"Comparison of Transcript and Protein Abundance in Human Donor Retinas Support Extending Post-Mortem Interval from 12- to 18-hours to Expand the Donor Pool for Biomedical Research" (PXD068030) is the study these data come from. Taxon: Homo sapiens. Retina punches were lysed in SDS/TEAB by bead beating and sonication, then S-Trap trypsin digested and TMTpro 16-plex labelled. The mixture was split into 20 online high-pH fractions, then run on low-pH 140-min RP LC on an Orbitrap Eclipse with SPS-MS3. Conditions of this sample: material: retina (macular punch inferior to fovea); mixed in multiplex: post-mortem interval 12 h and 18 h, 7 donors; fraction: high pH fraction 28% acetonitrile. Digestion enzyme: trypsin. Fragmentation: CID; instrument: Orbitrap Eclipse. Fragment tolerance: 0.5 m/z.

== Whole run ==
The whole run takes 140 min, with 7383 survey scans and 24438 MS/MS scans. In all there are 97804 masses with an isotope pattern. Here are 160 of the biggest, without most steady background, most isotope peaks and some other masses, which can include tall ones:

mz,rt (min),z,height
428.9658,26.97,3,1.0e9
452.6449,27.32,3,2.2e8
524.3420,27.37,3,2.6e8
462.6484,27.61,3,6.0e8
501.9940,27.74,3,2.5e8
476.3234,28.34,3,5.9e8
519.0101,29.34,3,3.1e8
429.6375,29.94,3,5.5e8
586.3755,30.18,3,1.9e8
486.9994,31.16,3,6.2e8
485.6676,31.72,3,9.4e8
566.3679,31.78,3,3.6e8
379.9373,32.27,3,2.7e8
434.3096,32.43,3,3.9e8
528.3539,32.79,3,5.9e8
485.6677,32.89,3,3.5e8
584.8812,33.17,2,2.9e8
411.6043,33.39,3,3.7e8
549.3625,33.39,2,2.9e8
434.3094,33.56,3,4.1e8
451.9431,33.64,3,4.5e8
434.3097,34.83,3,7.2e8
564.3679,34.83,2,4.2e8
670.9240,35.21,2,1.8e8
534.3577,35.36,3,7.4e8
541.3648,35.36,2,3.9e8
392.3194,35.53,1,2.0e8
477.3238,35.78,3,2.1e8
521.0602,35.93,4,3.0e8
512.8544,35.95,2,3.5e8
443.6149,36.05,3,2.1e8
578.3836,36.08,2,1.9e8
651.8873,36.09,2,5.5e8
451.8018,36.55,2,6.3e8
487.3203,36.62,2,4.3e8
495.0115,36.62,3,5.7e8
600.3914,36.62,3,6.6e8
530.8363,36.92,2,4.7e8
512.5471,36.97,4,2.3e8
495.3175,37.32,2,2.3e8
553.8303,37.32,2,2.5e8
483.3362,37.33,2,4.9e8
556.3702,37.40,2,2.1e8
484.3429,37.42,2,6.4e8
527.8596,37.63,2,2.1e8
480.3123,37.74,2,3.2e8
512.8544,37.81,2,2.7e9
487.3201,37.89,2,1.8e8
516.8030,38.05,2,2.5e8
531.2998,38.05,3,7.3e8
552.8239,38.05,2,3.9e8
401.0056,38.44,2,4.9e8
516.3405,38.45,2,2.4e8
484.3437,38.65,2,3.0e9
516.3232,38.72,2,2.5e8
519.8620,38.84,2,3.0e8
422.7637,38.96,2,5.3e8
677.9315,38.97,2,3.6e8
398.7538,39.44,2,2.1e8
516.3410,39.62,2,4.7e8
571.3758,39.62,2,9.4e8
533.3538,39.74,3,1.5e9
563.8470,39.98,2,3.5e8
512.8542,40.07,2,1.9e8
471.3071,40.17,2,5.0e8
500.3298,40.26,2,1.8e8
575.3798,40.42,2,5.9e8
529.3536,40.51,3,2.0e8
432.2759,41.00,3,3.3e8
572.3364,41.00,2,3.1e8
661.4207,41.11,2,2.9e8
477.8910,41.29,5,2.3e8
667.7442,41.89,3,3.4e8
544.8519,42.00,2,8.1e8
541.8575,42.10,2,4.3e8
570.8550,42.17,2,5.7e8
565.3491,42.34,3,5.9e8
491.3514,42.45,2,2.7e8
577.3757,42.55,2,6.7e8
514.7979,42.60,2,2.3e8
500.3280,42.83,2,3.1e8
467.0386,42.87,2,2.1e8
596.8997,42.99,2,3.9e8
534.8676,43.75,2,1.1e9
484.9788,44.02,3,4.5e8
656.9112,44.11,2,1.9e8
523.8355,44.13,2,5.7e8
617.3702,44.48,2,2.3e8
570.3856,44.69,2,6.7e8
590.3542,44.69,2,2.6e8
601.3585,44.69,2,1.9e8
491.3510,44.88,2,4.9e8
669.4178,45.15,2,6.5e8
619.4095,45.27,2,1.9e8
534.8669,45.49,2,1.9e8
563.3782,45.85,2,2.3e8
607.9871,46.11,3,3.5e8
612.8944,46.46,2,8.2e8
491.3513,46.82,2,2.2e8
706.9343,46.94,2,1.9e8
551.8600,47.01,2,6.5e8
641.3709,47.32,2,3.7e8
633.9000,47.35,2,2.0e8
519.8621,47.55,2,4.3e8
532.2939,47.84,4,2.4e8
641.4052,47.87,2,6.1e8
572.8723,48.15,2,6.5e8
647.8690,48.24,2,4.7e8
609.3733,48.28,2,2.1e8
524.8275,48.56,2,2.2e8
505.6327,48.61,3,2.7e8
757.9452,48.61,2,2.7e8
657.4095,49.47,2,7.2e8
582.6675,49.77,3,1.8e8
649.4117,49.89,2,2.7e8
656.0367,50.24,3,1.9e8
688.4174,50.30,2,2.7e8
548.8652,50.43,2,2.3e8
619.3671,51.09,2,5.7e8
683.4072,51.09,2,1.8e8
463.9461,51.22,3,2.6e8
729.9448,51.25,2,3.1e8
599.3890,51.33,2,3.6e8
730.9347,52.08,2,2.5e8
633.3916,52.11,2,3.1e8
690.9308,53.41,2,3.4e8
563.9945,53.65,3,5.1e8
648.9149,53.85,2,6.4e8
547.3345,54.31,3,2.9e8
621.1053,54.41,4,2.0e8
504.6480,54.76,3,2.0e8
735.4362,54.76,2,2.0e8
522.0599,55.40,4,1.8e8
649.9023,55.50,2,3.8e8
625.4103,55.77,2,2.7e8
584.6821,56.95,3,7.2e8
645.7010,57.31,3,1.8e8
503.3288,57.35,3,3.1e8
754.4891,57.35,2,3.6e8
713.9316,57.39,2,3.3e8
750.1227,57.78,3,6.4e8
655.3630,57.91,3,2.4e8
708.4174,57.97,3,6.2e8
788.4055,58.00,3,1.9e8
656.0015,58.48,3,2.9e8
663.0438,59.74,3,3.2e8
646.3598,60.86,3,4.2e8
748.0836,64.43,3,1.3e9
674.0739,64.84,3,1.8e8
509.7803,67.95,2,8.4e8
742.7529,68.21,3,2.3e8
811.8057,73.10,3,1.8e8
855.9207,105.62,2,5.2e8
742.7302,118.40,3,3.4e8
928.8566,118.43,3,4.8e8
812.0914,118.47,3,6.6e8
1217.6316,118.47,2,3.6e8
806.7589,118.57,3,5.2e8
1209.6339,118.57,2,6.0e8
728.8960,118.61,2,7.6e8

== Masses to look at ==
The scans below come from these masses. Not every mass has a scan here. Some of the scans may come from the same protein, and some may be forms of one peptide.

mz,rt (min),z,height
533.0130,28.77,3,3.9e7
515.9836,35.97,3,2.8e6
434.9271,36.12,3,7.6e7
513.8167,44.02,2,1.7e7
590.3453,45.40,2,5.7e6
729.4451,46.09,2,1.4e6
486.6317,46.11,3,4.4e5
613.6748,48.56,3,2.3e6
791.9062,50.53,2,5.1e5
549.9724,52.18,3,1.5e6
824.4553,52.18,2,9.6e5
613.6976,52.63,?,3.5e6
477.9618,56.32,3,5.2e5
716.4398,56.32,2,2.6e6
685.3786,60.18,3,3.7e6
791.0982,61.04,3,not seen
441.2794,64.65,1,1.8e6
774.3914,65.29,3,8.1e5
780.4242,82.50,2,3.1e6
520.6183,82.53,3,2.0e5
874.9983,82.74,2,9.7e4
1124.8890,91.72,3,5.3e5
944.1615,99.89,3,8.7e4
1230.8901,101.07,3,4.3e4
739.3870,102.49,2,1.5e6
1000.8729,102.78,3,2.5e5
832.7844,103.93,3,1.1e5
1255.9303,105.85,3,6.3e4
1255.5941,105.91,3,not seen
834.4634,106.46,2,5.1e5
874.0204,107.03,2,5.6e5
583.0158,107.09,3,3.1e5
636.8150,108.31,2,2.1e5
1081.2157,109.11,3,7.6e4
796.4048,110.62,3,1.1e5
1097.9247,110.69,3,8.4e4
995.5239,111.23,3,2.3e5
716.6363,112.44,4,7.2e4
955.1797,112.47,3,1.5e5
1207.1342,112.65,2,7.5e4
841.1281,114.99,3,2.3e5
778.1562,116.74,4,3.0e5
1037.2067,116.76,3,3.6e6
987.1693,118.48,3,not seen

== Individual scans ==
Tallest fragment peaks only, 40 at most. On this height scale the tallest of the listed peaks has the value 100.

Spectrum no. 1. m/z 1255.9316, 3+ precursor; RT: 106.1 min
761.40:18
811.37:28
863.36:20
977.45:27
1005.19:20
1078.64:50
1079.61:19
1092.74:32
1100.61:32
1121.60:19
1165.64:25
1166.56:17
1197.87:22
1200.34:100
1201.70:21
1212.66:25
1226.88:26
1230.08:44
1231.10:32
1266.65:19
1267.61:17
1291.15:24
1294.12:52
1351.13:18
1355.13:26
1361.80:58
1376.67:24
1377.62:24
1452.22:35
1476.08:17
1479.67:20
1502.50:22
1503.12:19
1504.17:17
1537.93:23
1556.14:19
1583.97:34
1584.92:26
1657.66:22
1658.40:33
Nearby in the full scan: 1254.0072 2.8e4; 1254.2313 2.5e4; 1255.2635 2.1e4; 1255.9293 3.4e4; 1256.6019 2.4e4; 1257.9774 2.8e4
Fragment annotation:
761.40 y3 +YFK(+304.21)
977.45 y5 +DT
1078.64 y6 +T
1165.64 y7 +S
1266.65 y8 +T
1556.14 y22 2+
1200.34 b16 2+
1502.50 b22 2+
1583.97 b23 2+ +Y
1657.66 b24 2+ +F
1351.13 y19-H2O 2+
1537.93 b10-H2O
1291.15 b18-H2O 2+
1079.61 y6 M+1
1166.56 y7 M+1
1267.61 y8 M+1
Shortlist:
#1 (+304.21)-HVLFEDTFFDEC(+57.02)YFEDVTSTDTYFK(+304.21) with an M+2 precursor (prob. 90%)
From: Synaptic vesicle glycoprotein 2B (SV2B, Q7L1I2)

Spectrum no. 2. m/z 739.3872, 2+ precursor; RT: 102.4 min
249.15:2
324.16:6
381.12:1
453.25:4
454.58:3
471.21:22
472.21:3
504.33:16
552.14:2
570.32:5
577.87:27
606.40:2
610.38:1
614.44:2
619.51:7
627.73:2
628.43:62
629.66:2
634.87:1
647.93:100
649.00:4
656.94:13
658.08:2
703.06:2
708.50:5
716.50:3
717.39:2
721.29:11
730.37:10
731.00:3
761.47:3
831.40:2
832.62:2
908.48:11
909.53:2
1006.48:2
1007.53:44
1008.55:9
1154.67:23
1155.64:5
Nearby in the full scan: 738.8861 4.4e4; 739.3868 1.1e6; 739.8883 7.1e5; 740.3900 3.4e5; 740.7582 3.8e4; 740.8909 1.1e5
Fragment annotation:
324.16 y3 +TGF
471.21 y4 +F
570.32 y5 +V
831.40 y7 +NF
761.47 b5
908.48 b6 +F
1007.53 b7 +V
1154.67 b8 +F
453.25 y4-H2O
619.51 a4
730.37 prec-H2O 2+
472.21 y4 M+1
909.53 b6 M+1
1008.55 b7 M+1
1155.64 b8 M+1
Shortlist:
#1 (+304.21)-GGDINFVFTGF (prob. 99%)
From: BOS complex subunit NOMO1 (NOMO1, Q15155) (or a close relative)

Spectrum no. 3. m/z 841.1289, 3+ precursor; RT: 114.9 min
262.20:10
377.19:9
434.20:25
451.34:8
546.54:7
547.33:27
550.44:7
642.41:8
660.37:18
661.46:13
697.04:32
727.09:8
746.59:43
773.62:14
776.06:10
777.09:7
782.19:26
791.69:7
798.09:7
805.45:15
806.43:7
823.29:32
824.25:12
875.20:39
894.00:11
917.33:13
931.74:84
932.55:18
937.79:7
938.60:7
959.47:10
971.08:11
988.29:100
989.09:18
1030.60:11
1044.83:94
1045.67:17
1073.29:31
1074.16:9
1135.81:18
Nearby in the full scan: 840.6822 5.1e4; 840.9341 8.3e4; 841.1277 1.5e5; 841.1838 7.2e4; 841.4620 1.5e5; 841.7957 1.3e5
Fragment annotation:
262.20 y2 +SR
377.19 y3 +D
434.20 y4 +G
547.33 y5 +L
660.37 y6 +L
1030.60 y10
697.04 b11 2+
746.59 b12 2+ +V
782.19 b13 2+ +A
875.20 b15 2+ +DA
931.74 b16 2+ +L
988.29 b17 2+ +L
1044.83 b18 2+ +L
1073.29 b19 2+ +G
642.41 y6-H2O
959.47 y9 or y19 2+
Shortlist:
#1 (+304.21)-VLSTSTDLEAAVADALLLGDSR (prob. 90%)
From: Isoform 2 of CLIP-associating protein 1 (CLASP1, Q7Z460-2) (or a close relative)

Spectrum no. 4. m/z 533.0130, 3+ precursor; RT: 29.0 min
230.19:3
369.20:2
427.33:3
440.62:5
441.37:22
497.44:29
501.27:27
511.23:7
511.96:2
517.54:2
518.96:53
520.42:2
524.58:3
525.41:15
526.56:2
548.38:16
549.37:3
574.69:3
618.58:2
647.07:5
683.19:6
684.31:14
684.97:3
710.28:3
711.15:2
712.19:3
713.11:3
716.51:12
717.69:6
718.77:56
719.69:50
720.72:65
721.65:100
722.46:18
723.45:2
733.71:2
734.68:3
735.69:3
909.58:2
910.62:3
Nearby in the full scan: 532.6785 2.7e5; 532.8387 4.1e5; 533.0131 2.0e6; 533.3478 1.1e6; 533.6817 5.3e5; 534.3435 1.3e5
Fragment annotation:
548.38 y2 +PK(+304.21)
716.51 y4 +PA
618.58 y6 2+ +SK(+304.21)
441.37 b3 2+ +(+304.21)-GSK(+304.21)
525.41 b5 2+ +PA
549.37 y2 M+1
717.69 y4 M+1
Shortlist:
#1 (+304.21)-GSK(+304.21)PAPK(+304.21) (prob. 90%)
From: Heterochromatin protein 1-binding protein 3 (HP1BP3, Q5SSJ5) (or a close relative)

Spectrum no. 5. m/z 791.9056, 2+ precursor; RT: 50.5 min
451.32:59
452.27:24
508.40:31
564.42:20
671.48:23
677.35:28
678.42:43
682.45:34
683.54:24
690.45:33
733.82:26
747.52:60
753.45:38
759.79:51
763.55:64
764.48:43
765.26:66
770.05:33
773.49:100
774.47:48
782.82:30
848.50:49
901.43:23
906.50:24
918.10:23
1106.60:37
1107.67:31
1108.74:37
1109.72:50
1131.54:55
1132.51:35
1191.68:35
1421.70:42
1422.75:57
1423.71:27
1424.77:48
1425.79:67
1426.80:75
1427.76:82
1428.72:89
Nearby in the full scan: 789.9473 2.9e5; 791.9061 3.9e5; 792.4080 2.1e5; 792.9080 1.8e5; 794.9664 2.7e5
Fragment annotation:
451.32 y1 +K(+304.21)
682.45 y3 +C(+57.02)A
753.45 y4 +A
1131.54 y7 +C(+57.02)SM
452.27 b1 +(+304.21)-F
901.43 b5
671.48 a3
782.82 prec-H2O 2+
Shortlist:
#1 (+304.21)-FC(+57.02)SMAC(+57.02)AK(+304.21) (prob. 90%)
From: Polyhomeotic-like protein 2 (PHC2, Q8IXK0)

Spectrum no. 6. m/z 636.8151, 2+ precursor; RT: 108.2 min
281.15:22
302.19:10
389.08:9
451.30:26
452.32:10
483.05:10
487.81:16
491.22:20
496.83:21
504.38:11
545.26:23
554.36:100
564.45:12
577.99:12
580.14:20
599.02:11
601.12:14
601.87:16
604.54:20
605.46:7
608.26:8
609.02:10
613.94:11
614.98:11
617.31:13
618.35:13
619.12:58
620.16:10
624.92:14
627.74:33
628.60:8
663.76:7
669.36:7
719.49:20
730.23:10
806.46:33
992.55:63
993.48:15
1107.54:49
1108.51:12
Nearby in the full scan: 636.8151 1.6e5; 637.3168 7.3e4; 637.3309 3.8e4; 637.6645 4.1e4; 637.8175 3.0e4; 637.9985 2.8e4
Fragment annotation:
281.15 y2 +DF
554.36 y4 +SW
669.36 y5 +D
491.22 b1 +(+304.21)-W
604.54 b2 +L
719.49 b3 +D
806.46 b4 +S
992.55 b5 +W
1107.54 b6 +D
627.74 prec-H2O 2+
605.46 b2 M+1
993.48 b5 M+1
1108.51 b6 M+1
Shortlist:
#1 (+304.21)-WLDSWDF (prob. 99%)
From: Protein O-mannosyl-transferase 2 (POMT2, Q9UKY4)

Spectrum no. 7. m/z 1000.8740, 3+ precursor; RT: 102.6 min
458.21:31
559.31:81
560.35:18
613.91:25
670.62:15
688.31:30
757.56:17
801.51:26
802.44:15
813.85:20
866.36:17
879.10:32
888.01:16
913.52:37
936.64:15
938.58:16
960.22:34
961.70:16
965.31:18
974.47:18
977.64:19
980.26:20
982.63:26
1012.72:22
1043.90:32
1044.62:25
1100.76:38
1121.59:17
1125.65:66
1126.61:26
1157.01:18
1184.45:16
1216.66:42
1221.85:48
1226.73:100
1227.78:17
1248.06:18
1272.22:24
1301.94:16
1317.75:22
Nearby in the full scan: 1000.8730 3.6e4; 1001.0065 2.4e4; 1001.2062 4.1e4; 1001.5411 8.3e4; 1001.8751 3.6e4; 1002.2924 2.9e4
Fragment annotation:
458.21 y3 +PWR
559.31 y4 +T
688.31 y5 +E
801.51 y6 +L
888.01 y16 2+
938.58 y17 2+ +T
913.52 b6
1012.72 b7 +V
1125.65 b8 +L
1226.73 b9 +T
613.91 b9 2+
1100.76 b19 2+
1157.01 b20 2+ +L
1221.85 b21 2+ +E
1272.22 b22 2+ +T
879.10 y16-H2O 2+
802.44 y6 M+1
1126.61 b8 M+1
1227.78 b9 M+1
Shortlist:
#1 (+304.21)-GEPDPIVLTPGTYGLSNALLETPWR (prob. 90%)
From: Transport and Golgi organization protein 2 homolog (TANGO2, Q6ICL3)

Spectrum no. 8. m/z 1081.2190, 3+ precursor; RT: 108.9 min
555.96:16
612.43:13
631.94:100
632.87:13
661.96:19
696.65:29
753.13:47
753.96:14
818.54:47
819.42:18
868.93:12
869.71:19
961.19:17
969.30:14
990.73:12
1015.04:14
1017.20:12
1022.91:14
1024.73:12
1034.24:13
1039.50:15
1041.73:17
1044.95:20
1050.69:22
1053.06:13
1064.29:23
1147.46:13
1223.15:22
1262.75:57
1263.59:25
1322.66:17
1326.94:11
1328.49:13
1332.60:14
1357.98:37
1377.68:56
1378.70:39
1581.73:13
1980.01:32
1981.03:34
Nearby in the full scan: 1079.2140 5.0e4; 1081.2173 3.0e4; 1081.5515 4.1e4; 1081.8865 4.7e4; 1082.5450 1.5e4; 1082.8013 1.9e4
Fragment annotation:
1262.75 y8
631.94 y8 2+
1377.68 y9 +D
555.96 b6 2+
612.43 b7 2+ +L
1322.66 b8 +V
661.96 b8 2+
818.54 b11 2+ +SLI
868.93 b12 2+ +T
1980.01 b14 +QD
990.73 b14 2+
1039.50 b15 2+ +P
1263.59 y8 M+1
1378.70 y9 M+1
1981.03 b14 M+1
Shortlist:
#1 (+304.21)-QQC(+57.02)MEELVSLITQDPPLDMEEK(+304.21) (prob. 60%)
From: Serine/threonine-protein phosphatase 6 regulatory subunit 2 (PPP6R2, O75170), if the peptide is right

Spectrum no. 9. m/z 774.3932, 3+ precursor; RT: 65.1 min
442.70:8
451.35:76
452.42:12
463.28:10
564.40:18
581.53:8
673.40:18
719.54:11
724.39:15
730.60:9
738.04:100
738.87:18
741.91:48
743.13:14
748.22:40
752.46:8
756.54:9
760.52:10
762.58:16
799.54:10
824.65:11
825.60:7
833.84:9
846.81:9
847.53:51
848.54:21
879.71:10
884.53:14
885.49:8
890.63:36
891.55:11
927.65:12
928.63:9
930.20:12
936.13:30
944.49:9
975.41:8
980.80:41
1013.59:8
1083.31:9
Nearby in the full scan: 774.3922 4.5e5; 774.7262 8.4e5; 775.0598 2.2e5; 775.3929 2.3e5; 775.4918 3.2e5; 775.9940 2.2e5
Fragment annotation:
451.35 y1 +K(+304.21)
564.40 y2 +I
724.39 y3 +C(+57.02)
884.53 y4 +C(+57.02)
1013.59 y5 +E
738.04 y9 2+
930.20 y13 2+
463.28 b2 +(+304.21)-AS
673.40 b4 +PL
760.52 b5 +S
847.53 b6 +S
944.49 b7 +P
581.53 b9 2+ +GC(+57.02)
719.54 b11 2+ +FE
799.54 b12 2+ +C(+57.02)
879.71 b13 2+ +C(+57.02)
936.13 b14 2+ +I
452.42 y1 M+1
848.54 b6 M+1
885.49 y4 M+1
Shortlist:
#1 (+304.21)-ASPLSSPGC(+57.02)FEC(+57.02)C(+57.02)IK(+304.21) (prob. 99%)
From: Isoform 4 of Neuronal membrane glycoprotein M6-b (GPM6B, Q13491-4) (or a close relative)

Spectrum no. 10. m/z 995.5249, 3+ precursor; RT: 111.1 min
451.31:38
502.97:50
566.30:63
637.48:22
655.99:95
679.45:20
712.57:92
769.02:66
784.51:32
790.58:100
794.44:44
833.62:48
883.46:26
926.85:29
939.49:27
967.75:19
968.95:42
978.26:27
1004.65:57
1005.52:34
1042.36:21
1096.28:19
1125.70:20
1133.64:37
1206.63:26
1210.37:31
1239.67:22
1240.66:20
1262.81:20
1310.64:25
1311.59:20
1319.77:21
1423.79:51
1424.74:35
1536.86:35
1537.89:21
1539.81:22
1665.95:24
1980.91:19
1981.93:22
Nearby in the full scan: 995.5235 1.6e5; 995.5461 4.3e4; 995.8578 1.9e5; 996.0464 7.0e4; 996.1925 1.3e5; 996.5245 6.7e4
Fragment annotation:
451.31 y1 +K(+304.21)
566.30 y2 +D
679.45 y3 +I
794.44 y4 +D
1004.65 y6 +PI
502.97 y6 2+
1133.64 y7 +E
1319.77 y9 +GE
939.49 b5
1125.70 b6 +W
1239.67 b7 +N
1310.64 b8 +A
655.99 b8 2+
1423.79 b9 +I
712.57 b9 2+
1536.86 b10 +L
769.02 b10 2+
1665.95 b11 +E
833.62 b11 2+
926.85 b13 2+ +GE
1980.91 b14 +E
1096.28 b16 2+ +PI
1210.37 b18 2+ +DI
1262.81 y18 2+ or y8
1005.52 y6 M+1
1240.66 b7 M+1
1311.59 b8 M+1
1424.74 b9 M+1
1537.89 b10 M+1
1981.93 b14 M+1
Shortlist:
#1 (+304.21)-VGEYWWNAILEGEEPIDIDK(+304.21) (prob. 99%)
From: NudC domain-containing protein 3 (NUDCD3, Q8IVD9)

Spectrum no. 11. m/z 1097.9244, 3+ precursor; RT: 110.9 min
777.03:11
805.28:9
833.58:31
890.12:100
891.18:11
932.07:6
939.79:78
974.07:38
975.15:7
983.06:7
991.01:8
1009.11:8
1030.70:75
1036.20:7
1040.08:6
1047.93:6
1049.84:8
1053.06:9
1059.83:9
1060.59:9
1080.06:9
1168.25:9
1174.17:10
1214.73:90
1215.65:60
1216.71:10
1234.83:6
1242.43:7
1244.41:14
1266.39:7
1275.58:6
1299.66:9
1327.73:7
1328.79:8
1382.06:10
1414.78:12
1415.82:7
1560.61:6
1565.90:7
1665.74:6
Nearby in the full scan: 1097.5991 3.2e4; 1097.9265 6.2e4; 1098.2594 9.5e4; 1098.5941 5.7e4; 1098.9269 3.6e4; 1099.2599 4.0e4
Fragment annotation:
1214.73 y11
1327.73 y12 +I
1414.78 y13 +S
1060.59 b8
777.03 b12 2+
1665.74 b13 +L
833.58 b13 2+
890.12 b14 2+ +I
939.79 b15 2+ +V
983.06 b16 2+ +S
1244.41 b21 2+
1328.79 y25-H2O 2+
974.07 b16-H2O 2+
1030.70 b17-H2O 2+
805.28 y7 or y15-H2O 2+
1215.65 y11 M+1
1415.82 y13 M+1
Shortlist:
#1 (+304.21)-AQNQGEGAYEAELIVSIPLQADFIGVVR (prob. 90%)
From: Integrin alpha-V (ITGAV, P06756)

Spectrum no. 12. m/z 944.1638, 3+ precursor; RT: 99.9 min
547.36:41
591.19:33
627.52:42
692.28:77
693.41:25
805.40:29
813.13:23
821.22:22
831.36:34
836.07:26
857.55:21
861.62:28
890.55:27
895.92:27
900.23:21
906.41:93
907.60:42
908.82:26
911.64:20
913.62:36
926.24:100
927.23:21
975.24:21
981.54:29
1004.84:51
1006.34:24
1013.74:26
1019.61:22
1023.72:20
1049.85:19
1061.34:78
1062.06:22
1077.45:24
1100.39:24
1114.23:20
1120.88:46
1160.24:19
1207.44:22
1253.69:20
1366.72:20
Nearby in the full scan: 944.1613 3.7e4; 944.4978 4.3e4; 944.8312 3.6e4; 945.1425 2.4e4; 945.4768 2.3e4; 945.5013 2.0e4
Fragment annotation:
591.19 y5
692.28 y6 +T
805.40 y7 +L
906.41 y8 +T
895.92 y16 2+
547.36 b2 +(+304.21)-LE
1253.69 b8
627.52 b8 2+
1366.72 b9 +L
913.62 b13 2+
1013.74 b15 2+ +VT
1120.88 b17 2+ +LT
1061.34 b16-H2O 2+
1207.44 y11 or y21 2+
693.41 y6 M+1
907.60 y8 M+1
Shortlist:
#1 (+304.21)-LEPPWINVLQEDSVTLTC(+57.02)QGAR (prob. 90%)
From: Low affinity immunoglobulin gamma Fc region receptor II-a (FCGR2A, P12318)

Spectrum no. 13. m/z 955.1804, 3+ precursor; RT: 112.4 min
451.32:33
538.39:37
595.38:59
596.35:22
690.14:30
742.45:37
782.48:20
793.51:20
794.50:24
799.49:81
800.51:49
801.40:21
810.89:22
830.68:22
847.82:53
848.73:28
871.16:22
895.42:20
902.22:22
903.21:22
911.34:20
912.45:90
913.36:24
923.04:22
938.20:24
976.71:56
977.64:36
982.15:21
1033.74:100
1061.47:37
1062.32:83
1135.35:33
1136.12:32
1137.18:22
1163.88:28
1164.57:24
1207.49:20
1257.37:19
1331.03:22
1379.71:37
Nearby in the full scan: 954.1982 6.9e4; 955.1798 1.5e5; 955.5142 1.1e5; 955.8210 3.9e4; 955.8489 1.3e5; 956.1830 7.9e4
Fragment annotation:
451.32 y1 +K(+304.21)
538.39 y2 +S
595.38 y3 +G
742.45 y4 +F
799.49 y5 +G
793.51 b4
847.82 b12 2+
976.71 b14 2+ +EE
1061.47 b16 2+ +IG
1135.35 b17 2+ +F
1163.88 b18 2+ +G
1207.49 b19 2+ +S
903.21 b13-H2O 2+
912.45 y6 or b13 2+
596.35 y3 M+1
800.51 y5 M+1
Shortlist:
#1 (+304.21)-FIDITNQEISDLEEIGFGSK(+304.21) (prob. 90%)
From: Very large A-kinase anchor protein (CRYBG3, Q68DQ2)

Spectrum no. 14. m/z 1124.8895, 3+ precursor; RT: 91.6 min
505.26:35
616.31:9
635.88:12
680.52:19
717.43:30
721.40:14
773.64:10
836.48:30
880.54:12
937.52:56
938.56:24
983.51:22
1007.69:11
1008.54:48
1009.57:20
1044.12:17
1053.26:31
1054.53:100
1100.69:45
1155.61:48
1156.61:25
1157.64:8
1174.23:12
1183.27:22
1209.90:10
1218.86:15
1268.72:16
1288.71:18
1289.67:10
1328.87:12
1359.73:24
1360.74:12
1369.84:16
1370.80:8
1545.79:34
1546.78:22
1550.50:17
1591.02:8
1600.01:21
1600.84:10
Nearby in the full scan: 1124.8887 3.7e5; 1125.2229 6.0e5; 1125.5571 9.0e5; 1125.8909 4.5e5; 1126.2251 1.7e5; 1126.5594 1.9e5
Fragment annotation:
616.31 y5
717.43 y6 +T
880.54 y7 +Y
937.52 y8 +G
1008.54 y9 +A
1155.61 y10 +F
1268.72 y11 +L
1369.84 y12 +T
1007.69 y18 2+
505.26 b2 +(+304.21)-AE
1288.71 b9
1359.73 b10 +A
680.52 b10 2+
1545.79 b11 +W
773.64 b11 2+
1053.26 b17 2+
1183.27 b19 2+ +LF
1218.86 b20 2+ +A
1550.50 b26 2+
1600.01 b27 2+ +V
1044.12 b17-H2O 2+
1100.69 b18-H2O 2+
1174.23 b19-H2O 2+
1209.90 b20-H2O 2+
1591.02 b27-H2O 2+
1328.87 b22 2+ or y24-H2O 2+
1009.57 y9 M+1
1156.61 y10 M+1
1289.67 b9 M+1
1360.74 b10 M+1
1370.80 y12 M+1
1546.78 b11 M+1
Shortlist:
#1 (+304.21)-AEPPQC(+57.02)TSLAWSADGQTLFAGYTDNLVR (prob. 90%)
From: Small ribosomal subunit protein RACK1 (RACK1, P63244)

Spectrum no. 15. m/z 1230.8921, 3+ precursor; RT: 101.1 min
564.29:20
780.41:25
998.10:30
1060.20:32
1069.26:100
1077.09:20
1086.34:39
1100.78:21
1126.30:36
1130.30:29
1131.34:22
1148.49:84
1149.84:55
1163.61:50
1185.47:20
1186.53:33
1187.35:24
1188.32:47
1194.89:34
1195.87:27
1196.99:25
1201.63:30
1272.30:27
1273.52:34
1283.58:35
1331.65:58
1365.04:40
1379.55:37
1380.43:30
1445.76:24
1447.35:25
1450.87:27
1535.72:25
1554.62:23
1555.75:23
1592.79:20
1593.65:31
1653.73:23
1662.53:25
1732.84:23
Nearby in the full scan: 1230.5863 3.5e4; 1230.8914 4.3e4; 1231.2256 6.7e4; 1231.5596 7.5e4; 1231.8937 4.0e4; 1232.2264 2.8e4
Fragment annotation:
1148.49 y10
1554.62 y13 +C(+57.02)FV
1331.65 b9
1445.76 b10 +N
1592.79 b11 +F
1069.26 b16 2+
1272.30 b19 2+ +C(+57.02)FV
1060.20 b16-H2O 2+
1555.75 y13 M+1
Shortlist:
#1 (+304.21)-GFAFDC(+57.02)DDVNFTTDNLC(+57.02)FVGLM(+15.99)SM(+15.99)IDPPR (prob. 60%)
From: Sodium/potassium-transporting ATPase subunit alpha-3 (ATP1A3, P13637), if the peptide is right

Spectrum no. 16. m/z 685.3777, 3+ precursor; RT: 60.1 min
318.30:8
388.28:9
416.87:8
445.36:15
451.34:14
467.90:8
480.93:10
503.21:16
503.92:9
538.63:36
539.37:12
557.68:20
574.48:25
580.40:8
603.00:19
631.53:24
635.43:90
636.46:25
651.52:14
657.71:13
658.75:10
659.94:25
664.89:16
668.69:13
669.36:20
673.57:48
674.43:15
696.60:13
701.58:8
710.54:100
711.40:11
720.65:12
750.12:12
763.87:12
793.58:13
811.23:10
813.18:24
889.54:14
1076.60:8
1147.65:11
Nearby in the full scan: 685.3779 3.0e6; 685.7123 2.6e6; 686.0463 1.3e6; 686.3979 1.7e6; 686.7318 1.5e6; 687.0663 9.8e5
Fragment annotation:
451.34 y1 +K(+304.21)
635.43 y3 +PS
318.30 y3 2+
793.58 y5 +GT
467.90 b6 2+
1076.60 b8 +AA
1147.65 b9 +A
603.00 b10 2+ +G
659.94 b12 2+ +GG
710.54 b13 2+ +T
889.54 y7-H2O
480.93 y8-H2O 2+
701.58 b13-H2O 2+
750.12 b14-H2O 2+
538.63 y2 or b8 2+
574.48 b9 2+ or b2-H2O
631.53 b11 2+ or b3-H2O
636.46 y3 M+1
Shortlist:
#1 (+304.21)-TWGDLGAAAGGGTPSK(+304.21) (prob. 90%)
From: cAMP-dependent protein kinase type II-beta regulatory subunit (PRKAR2B, P31323)

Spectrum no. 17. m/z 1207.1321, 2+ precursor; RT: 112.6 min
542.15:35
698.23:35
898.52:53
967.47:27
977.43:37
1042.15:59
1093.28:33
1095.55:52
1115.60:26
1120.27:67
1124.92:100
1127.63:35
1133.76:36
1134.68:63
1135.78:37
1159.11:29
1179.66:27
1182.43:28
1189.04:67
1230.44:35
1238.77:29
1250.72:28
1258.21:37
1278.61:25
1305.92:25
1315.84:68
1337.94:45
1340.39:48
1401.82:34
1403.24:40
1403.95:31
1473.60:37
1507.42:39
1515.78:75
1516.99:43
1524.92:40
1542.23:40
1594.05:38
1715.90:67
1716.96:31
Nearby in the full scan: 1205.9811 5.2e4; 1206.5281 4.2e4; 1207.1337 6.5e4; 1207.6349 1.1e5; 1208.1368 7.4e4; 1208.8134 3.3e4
Fragment annotation:
698.23 y6
898.52 y8 +SL
977.43 b6
1515.78 b11
1715.90 b13 +SL
1716.96 b13 M+1
Shortlist:
#1 (+304.21)-SENLDNPIQTVSLGQSLFF (prob. 50%)
From: BOS complex subunit NOMO1 (NOMO1, Q15155) (or a close relative), if the peptide is right

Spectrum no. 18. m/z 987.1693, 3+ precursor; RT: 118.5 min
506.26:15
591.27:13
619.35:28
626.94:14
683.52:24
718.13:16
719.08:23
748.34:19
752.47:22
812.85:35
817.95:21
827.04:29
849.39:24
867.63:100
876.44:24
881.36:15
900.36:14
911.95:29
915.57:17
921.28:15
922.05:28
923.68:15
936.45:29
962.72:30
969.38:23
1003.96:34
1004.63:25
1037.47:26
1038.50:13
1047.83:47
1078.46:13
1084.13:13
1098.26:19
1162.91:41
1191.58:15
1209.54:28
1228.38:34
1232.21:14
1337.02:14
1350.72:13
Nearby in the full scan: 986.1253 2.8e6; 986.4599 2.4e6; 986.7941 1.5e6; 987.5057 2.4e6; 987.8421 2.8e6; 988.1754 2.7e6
Fragment annotation:
867.63 b5
1337.02 b21 2+
849.39 b5-H2O
Shortlist:
#1 (+304.21)-NIATYEEQLVALFGTNM(+15.99)DIVEPTA (prob. 60%)
From: cAMP-dependent protein kinase type II-beta regulatory subunit (PRKAR2B, P31323), if the peptide is right

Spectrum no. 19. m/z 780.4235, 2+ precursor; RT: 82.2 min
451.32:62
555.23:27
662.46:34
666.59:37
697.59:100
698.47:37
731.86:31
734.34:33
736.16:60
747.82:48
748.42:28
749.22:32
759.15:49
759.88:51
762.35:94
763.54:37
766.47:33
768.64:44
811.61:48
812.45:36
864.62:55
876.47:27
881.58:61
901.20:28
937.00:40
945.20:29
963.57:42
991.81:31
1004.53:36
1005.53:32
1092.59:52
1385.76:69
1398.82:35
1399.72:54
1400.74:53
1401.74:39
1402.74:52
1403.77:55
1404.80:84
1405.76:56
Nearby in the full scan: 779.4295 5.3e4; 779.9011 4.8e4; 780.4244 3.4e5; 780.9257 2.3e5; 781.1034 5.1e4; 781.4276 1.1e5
Fragment annotation:
963.57 y8
1092.59 y9 +E
811.61 b4
1385.76 b9
Shortlist:
#1 (+304.21)-YETLFQALDR (prob. 90%)
From: Mitochondrial adenyl nucleotide antiporter SLC25A24 (SLC25A24, Q6NUK1)

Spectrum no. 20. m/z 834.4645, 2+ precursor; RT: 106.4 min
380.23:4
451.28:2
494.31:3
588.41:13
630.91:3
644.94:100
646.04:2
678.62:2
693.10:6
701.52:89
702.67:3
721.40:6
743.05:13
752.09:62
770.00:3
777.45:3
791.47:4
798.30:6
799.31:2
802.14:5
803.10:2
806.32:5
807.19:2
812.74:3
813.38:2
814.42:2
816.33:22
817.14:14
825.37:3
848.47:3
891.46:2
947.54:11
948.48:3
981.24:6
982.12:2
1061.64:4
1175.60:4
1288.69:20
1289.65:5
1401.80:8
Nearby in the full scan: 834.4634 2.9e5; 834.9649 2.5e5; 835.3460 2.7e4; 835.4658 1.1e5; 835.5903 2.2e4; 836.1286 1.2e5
Fragment annotation:
380.23 y3 +ITF
721.40 y6 +NNI
891.46 y8 +AV
777.45 b4
848.47 b5 +A
947.54 b6 +V
1061.64 b7 +N
1175.60 b8 +N
1288.69 b9 +I
1401.80 b10 +I
825.37 prec-H2O 2+
948.48 b6 M+1
1289.65 b9 M+1
Shortlist:
#1 (+304.21)-TLEEAVNNIITF (prob. 90%)
From: Coatomer subunit gamma-2 (COPG2, Q9UBF2)

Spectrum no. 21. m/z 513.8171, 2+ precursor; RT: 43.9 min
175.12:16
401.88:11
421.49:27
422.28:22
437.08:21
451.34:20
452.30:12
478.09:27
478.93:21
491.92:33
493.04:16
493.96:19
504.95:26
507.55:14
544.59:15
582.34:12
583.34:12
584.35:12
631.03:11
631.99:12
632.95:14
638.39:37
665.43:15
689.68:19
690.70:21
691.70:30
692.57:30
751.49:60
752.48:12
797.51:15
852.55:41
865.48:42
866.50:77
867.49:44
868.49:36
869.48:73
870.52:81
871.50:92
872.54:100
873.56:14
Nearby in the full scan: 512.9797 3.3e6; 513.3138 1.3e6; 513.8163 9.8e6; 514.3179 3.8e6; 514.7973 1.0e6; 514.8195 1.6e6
Fragment annotation: -
Shortlist: no reliable match

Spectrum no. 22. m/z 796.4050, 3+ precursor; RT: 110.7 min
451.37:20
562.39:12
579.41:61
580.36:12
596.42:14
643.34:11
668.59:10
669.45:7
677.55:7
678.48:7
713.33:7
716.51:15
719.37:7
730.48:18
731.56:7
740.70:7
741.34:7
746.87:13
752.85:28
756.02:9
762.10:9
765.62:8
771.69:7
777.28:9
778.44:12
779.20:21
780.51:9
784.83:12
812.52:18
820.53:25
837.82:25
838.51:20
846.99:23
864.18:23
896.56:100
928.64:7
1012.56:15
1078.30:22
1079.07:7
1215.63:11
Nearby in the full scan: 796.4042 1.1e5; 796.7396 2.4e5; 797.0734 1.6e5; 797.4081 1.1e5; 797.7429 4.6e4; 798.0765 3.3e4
Fragment annotation:
643.34 y6
730.48 y7 +S
780.51 b4
1078.30 b16 2+
820.53 b11-H2O 2+
864.18 b12-H2O 2+
1012.56 b15-H2O 2+
731.56 y7 M+1
Shortlist:
#1 (+304.21)-FEQAFYTYDTSSPSILTL (prob. 60%)
From: BOS complex subunit NOMO1 (NOMO1, Q15155) (or a close relative), if the peptide is right

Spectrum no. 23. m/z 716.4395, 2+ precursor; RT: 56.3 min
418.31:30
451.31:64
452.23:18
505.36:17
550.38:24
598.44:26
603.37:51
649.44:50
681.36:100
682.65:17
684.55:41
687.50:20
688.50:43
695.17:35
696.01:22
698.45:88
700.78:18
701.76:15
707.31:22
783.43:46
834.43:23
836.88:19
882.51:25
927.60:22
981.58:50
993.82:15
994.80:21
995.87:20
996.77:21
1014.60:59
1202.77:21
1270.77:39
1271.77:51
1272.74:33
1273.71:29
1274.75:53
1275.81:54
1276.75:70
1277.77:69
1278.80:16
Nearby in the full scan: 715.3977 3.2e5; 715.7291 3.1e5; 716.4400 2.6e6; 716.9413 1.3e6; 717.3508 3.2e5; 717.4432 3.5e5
Fragment annotation:
451.31 y1 +K(+304.21)
550.38 y2 +V
649.44 y3 +V
927.60 y5 +YD
1014.60 y6 +S
418.31 b1 +(+304.21)-I
505.36 b2 +S
783.43 b4 +YD
882.51 b5 +V
981.58 b6 +V
707.31 prec-H2O 2+
452.23 y1 M+1
Shortlist:
#1 (+304.21)-ISYDVVK(+304.21) (prob. 95%)
From: Coatomer subunit gamma-2 (COPG2, Q9UBF2)

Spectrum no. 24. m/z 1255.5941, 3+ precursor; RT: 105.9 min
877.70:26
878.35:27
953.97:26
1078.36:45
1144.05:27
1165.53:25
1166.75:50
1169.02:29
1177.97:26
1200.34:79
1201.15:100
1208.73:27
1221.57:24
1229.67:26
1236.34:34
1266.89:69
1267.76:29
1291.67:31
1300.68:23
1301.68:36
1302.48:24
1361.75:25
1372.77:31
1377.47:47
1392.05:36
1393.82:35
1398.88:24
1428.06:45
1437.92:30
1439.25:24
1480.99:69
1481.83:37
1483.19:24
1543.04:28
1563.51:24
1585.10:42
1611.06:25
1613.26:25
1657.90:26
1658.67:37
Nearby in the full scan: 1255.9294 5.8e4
Fragment annotation:
1266.89 y8
1480.99 y10 +DV
1236.34 y17 2+
1078.36 b14 2+
1200.34 b16 2+ +ED
1267.76 y8 M+1
1481.83 y10 M+1
Shortlist:
#1 (+304.21)-HVLFEDTFFDEC(+57.02)YFEDVTSTDTYFK(+304.21) with an M+1 precursor (prob. 80%)
From: Synaptic vesicle glycoprotein 2B (SV2B, Q7L1I2), if the peptide is right

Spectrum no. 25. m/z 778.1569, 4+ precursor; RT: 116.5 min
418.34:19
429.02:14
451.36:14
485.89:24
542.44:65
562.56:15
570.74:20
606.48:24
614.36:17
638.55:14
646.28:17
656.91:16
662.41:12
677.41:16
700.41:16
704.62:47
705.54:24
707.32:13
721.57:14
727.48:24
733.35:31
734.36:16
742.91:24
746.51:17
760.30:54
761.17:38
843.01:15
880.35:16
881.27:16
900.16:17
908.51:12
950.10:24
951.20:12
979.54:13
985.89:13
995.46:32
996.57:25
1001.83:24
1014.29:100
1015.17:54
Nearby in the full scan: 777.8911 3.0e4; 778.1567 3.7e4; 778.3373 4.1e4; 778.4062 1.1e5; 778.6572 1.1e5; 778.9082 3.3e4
Fragment annotation:
646.28 y5
733.35 y6 +S
880.35 y7 +F
995.46 y8 +D
721.57 y12 2+
843.01 y14 2+ +DQ
950.10 y16 2+ +TL
1014.29 y18 2+ +GA
418.34 b1 +(+304.21)-I
614.36 b3 +PV
727.48 b4 +I
542.44 b7 2+ +ENL
908.51 b14 2+
1001.83 b16 2+ +DA
734.36 y6 M+1
996.57 y8 M+1
Shortlist:
#1 (+304.21)-IPVIENLGATLDQFDAIDFSDNEIR (prob. 99%)
From: U2 small nuclear ribonucleoprotein A' (SNRPA1, P09661)

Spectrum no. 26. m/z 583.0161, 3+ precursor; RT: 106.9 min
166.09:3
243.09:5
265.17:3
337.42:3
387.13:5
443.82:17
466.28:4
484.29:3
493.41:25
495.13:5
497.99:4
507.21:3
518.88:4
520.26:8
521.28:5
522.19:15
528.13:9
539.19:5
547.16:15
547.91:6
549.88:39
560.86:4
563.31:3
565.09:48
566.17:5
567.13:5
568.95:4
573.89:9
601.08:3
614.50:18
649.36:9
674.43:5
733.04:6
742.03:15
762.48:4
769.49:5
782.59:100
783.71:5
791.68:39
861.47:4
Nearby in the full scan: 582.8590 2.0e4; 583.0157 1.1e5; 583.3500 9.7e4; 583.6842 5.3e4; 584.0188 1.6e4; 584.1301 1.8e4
Fragment annotation:
166.09 y1 +F
265.17 y2 +V
520.26 y5 +PGT
649.36 y6 +E
762.48 y7 +L
861.47 y8 +V
674.43 b4
443.82 b6 2+ +VL
493.41 b7 2+ +V
549.88 b8 2+ +L
614.50 b9 2+ +E
742.03 b12 2+ +PGT
791.68 b13 2+ +V
733.04 b12-H2O 2+
782.59 b13-H2O 2+
547.16 a3
Shortlist:
#1 (+304.21)-AQAVVLVLEPGTVF (prob. 90%)
From: Basigin (BSG, P35613)

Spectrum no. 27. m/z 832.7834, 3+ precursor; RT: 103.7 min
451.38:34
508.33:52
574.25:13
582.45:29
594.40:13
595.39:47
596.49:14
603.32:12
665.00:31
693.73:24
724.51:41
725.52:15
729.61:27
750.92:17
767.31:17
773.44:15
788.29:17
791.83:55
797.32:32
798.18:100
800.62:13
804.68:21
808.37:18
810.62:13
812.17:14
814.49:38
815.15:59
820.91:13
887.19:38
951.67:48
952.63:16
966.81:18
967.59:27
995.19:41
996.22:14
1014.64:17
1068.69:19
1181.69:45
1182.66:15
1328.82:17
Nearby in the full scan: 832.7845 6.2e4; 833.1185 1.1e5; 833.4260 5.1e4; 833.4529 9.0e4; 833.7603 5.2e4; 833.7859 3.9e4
Fragment annotation:
451.38 y1 +K(+304.21)
508.33 y2 +G
595.39 y3 +S
724.51 y4 +E
815.15 y12 2+
966.81 y15 2+ +ESS
967.59 b6
1068.69 b7 +T
1181.69 b8 +L
1328.82 b9 +F
665.00 b9 2+
729.61 b10 2+ +E
887.19 b13 2+ +SDL
951.67 b14 2+ +E
995.19 b15 2+ +S
582.45 b8-H2O 2+
596.49 y3 M+1
725.52 y4 M+1
1182.66 b8 M+1
Shortlist:
#1 (+304.21)-FIESSVTLFESDLESGK(+304.21) (prob. 99%)
From: Very large A-kinase anchor protein (CRYBG3, Q68DQ2)

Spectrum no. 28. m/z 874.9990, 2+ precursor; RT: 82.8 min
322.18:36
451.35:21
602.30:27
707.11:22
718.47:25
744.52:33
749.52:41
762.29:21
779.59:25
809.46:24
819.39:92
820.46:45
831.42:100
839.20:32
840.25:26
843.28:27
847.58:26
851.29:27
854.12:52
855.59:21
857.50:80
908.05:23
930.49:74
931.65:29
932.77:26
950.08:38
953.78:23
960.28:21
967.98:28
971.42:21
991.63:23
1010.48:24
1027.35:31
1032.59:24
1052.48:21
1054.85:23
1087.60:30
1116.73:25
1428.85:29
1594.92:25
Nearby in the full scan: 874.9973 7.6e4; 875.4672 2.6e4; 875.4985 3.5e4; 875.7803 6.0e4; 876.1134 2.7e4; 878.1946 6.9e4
Fragment annotation:
322.18 y2 +FR
819.39 y7
718.47 b4
831.42 b5 +L
930.49 b6 +V
1027.35 b7 +P
1010.48 b7-NH3
820.46 y7 M+1
931.65 b6 M+1
Shortlist:
#1 (+304.21)-SNVLLVPLGDDFR (prob. 90%)
From: Alpha-mannosidase 2x (MAN2A2, P49641)

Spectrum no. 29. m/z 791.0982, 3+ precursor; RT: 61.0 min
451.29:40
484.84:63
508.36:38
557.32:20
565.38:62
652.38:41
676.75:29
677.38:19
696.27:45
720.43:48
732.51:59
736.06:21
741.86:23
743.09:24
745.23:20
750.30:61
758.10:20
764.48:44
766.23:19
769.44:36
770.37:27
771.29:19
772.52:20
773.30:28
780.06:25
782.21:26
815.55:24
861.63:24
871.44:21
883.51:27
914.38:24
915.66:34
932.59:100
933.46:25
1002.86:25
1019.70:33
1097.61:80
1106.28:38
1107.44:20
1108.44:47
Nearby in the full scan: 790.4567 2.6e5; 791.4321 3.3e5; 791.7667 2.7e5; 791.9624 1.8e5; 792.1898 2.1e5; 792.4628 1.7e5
Fragment annotation:
451.29 y1 +K(+304.21)
508.36 y2 +G
565.38 y3 +G
652.38 y4 +S
883.51 y6 +C(+57.02)A
676.75 y11 2+
720.43 y12 2+ +S
732.51 b4
1019.70 b7 +TVS
745.23 b12 2+
815.55 b5-H2O
736.06 b12-H2O 2+
932.59 b6 or b16 2+
Shortlist:
#1 (+304.21)-LNTVTVSPDGSLC(+57.02)ASGGK(+304.21) (prob. 99%)
From: Small ribosomal subunit protein RACK1 (RACK1, P63244)

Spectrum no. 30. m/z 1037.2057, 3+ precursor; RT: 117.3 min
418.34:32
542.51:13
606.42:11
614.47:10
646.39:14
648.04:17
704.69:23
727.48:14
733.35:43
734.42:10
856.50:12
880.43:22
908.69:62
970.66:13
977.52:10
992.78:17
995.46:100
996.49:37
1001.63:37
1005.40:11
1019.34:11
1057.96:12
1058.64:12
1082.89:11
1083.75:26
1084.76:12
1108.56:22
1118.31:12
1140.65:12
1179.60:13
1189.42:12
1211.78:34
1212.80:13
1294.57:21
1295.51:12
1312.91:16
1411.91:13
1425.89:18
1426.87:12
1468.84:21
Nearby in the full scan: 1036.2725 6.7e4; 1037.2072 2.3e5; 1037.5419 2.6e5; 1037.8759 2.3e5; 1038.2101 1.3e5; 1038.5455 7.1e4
Same neutral mass as scan 25, at another charge. The peaks in common include scan 25's b4, b7 2+, b14 2+, b16 2+, y5, y6, y7 and y8.
Fragment annotation:
646.39 y5
733.35 y6 +S
880.43 y7 +F
995.46 y8 +D
1108.56 y9 +I
1179.60 y10 +A
1294.57 y11 +D
418.34 b1 +(+304.21)-I
614.47 b3 +PV
727.48 b4 +I
856.50 b5 +E
970.66 b6 +N
1083.75 b7 +L
542.51 b7 2+
1140.65 b8 +G
1211.78 b9 +A
606.42 b9 2+
1312.91 b10 +T
1425.89 b11 +L
908.69 b14 2+ +DQF
1001.63 b16 2+ +DA
1189.42 b19 2+ +IDF
1411.91 b23 2+
992.78 b16-H2O 2+
734.42 y6 M+1
996.49 y8 M+1
1084.76 b7 M+1
1212.80 b9 M+1
1295.51 y11 M+1
1426.87 b11 M+1
Shortlist:
#1 (+304.21)-IPVIENLGATLDQFDAIDFSDNEIR (prob. 99%)
From: U2 small nuclear ribonucleoprotein A' (SNRPA1, P09661)

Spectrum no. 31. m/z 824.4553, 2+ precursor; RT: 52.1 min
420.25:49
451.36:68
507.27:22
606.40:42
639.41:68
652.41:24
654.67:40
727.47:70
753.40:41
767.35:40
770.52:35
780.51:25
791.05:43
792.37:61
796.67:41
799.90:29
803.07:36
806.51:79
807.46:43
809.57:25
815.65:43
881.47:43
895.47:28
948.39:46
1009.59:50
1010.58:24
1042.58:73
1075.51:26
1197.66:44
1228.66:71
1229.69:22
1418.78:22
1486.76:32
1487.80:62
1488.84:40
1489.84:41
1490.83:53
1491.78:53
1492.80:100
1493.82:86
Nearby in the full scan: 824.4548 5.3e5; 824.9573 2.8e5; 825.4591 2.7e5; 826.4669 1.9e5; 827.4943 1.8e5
Fragment annotation:
451.36 y1 +K(+304.21)
639.41 y3 +GM
767.35 y4 +Q
895.47 y5 +Q
1042.58 y6 +F
1228.66 y8 +SV
420.25 b1 +(+304.21)-N(+0.98)
507.27 b2 +S
606.40 b3 +V
753.40 b4 +F
881.47 b5 +Q
1009.59 b6 +Q
1197.66 b8 +GM
815.65 prec-H2O 2+
1010.58 b6 M+1
1229.69 y8 M+1
Shortlist:
#1 (+304.21)-N(+0.98)SVFQQGMK(+304.21) (prob. 99%)
From: Sodium/potassium-transporting ATPase subunit alpha-3 (ATP1A3, P13637) (or a close relative)

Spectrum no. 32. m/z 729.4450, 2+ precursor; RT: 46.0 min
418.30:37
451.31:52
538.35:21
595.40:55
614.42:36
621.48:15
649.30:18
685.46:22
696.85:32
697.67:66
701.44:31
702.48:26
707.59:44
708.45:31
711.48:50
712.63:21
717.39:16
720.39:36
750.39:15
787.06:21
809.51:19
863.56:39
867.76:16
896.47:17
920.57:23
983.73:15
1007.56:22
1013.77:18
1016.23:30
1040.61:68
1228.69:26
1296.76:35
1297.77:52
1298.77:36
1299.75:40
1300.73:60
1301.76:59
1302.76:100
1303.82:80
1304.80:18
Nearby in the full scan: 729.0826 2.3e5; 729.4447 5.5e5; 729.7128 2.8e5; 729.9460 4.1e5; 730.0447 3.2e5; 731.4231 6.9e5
Fragment annotation:
451.31 y1 +K(+304.21)
538.35 y2 +S
595.40 y3 +G
708.45 y4 +L
809.51 y5 +T
896.47 y6 +S
983.73 y7 +S
1040.61 y8 +G
418.30 b1 +(+304.21)-L
649.30 b4 +GSS
750.39 b5 +T
863.56 b6 +L
920.57 b7 +G
1007.56 b8 +S
720.39 prec-H2O 2+
Shortlist:
#1 (+304.21)-LGSSTLGSK(+304.21) (prob. 99%)
From: Isoform 2 of CLIP-associating protein 1 (CLASP1, Q7Z460-2) (or a close relative)

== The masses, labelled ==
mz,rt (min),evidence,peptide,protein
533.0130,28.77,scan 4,(+304.21)-GSK(+304.21)PAPK(+304.21),HP1BP3 (or a close relative)
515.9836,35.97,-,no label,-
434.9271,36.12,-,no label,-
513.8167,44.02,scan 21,no label,-
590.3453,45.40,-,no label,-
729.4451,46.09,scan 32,(+304.21)-LGSSTLGSK(+304.21),CLASP1 (or a close relative)
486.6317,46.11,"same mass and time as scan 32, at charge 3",(+304.21)-LGSSTLGSK(+304.21),CLASP1 (or a close relative)
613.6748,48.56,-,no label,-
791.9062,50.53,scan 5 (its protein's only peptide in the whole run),(+304.21)-FC(+57.02)SMAC(+57.02)AK(+304.21),PHC2 (rests on one peptide)
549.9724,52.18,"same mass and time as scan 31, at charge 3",(+304.21)-N(+0.98)SVFQQGMK(+304.21),ATP1A3 (or a close relative)
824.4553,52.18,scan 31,(+304.21)-N(+0.98)SVFQQGMK(+304.21),ATP1A3 (or a close relative)
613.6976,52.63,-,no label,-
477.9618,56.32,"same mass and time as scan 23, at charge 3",(+304.21)-ISYDVVK(+304.21),COPG2
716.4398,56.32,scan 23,(+304.21)-ISYDVVK(+304.21),COPG2
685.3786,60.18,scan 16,(+304.21)-TWGDLGAAAGGGTPSK(+304.21),PRKAR2B
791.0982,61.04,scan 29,(+304.21)-LNTVTVSPDGSLC(+57.02)ASGGK(+304.21),RACK1
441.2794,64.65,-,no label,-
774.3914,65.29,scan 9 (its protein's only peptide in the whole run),(+304.21)-ASPLSSPGC(+57.02)FEC(+57.02)C(+57.02)IK(+304.21),GPM6B (or a close relative) (rests on one peptide)
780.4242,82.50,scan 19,(+304.21)-YETLFQALDR,SLC25A24
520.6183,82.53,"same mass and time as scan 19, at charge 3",(+304.21)-YETLFQALDR,SLC25A24
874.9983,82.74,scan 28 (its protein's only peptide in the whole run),(+304.21)-SNVLLVPLGDDFR,MAN2A2 (rests on one peptide)
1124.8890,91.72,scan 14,(+304.21)-AEPPQC(+57.02)TSLAWSADGQTLFAGYTDNLVR,RACK1
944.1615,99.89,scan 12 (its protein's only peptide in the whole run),(+304.21)-LEPPWINVLQEDSVTLTC(+57.02)QGAR,FCGR2A (rests on one peptide)
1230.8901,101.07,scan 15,(+304.21)-GFAFDC(+57.02)DDVNFTTDNLC(+57.02)FVGLM(+15.99)SM(+15.99)IDPPR (uncertain),"ATP1A3, if the peptide is right"
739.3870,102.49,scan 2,(+304.21)-GGDINFVFTGF,NOMO1 (or a close relative)
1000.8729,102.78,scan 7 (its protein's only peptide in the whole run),(+304.21)-GEPDPIVLTPGTYGLSNALLETPWR,TANGO2 (rests on one peptide)
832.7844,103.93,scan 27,(+304.21)-FIESSVTLFESDLESGK(+304.21),CRYBG3
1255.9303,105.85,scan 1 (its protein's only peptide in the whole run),(+304.21)-HVLFEDTFFDEC(+57.02)YFEDVTSTDTYFK(+304.21) with an M+2 precursor,SV2B (rests on one peptide)
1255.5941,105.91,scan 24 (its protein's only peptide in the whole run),(+304.21)-HVLFEDTFFDEC(+57.02)YFEDVTSTDTYFK(+304.21) with an M+1 precursor (uncertain),"SV2B, if the peptide is right (rests on one peptide)"
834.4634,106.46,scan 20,(+304.21)-TLEEAVNNIITF,COPG2
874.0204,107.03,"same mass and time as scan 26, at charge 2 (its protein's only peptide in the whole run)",(+304.21)-AQAVVLVLEPGTVF,BSG (rests on one peptide)
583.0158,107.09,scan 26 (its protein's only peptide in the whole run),(+304.21)-AQAVVLVLEPGTVF,BSG (rests on one peptide)
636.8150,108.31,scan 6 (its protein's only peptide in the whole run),(+304.21)-WLDSWDF,POMT2 (rests on one peptide)
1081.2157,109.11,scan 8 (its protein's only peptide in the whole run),(+304.21)-QQC(+57.02)MEELVSLITQDPPLDMEEK(+304.21) (uncertain),"PPP6R2, if the peptide is right (rests on one peptide)"
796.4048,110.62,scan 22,(+304.21)-FEQAFYTYDTSSPSILTL (uncertain),"NOMO1 (or a close relative), if the peptide is right"
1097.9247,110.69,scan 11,(+304.21)-AQNQGEGAYEAELIVSIPLQADFIGVVR,ITGAV
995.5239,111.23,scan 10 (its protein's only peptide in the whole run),(+304.21)-VGEYWWNAILEGEEPIDIDK(+304.21),NUDCD3 (rests on one peptide)
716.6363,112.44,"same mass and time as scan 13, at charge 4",(+304.21)-FIDITNQEISDLEEIGFGSK(+304.21),CRYBG3
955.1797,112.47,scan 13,(+304.21)-FIDITNQEISDLEEIGFGSK(+304.21),CRYBG3
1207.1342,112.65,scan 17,(+304.21)-SENLDNPIQTVSLGQSLFF (uncertain),"NOMO1 (or a close relative), if the peptide is right"
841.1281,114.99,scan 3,(+304.21)-VLSTSTDLEAAVADALLLGDSR,CLASP1 (or a close relative)
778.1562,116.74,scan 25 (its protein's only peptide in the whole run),(+304.21)-IPVIENLGATLDQFDAIDFSDNEIR,SNRPA1 (rests on one peptide)
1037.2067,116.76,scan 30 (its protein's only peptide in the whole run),(+304.21)-IPVIENLGATLDQFDAIDFSDNEIR,SNRPA1 (rests on one peptide)
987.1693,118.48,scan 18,(+304.21)-NIATYEEQLVALFGTNM(+15.99)DIVEPTA (uncertain),"PRKAR2B, if the peptide is right"

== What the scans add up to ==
- Scans 3 and 32: 2 peptides of Isoform 2 of CLIP-associating protein 1 (CLASP1, Q7Z460-2). These scans cover residues 278-286 and 757-778 of its 1471 residues. Each could also come from a close relative.
- Scans 13 and 27: 2 peptides of Very large A-kinase anchor protein (CRYBG3, Q68DQ2). These scans cover residues 2569-2605 of its 2970 residues.
- Scans 14 and 29: 2 peptides of Small ribosomal subunit protein RACK1 (RACK1, P63244). These scans cover residues 195-212 and 281-308 of its 317 residues.
- Scans 20 and 23: 2 peptides of Coatomer subunit gamma-2 (COPG2, Q9UBF2). These scans cover residues 169-175 and 793-804 of its 871 residues.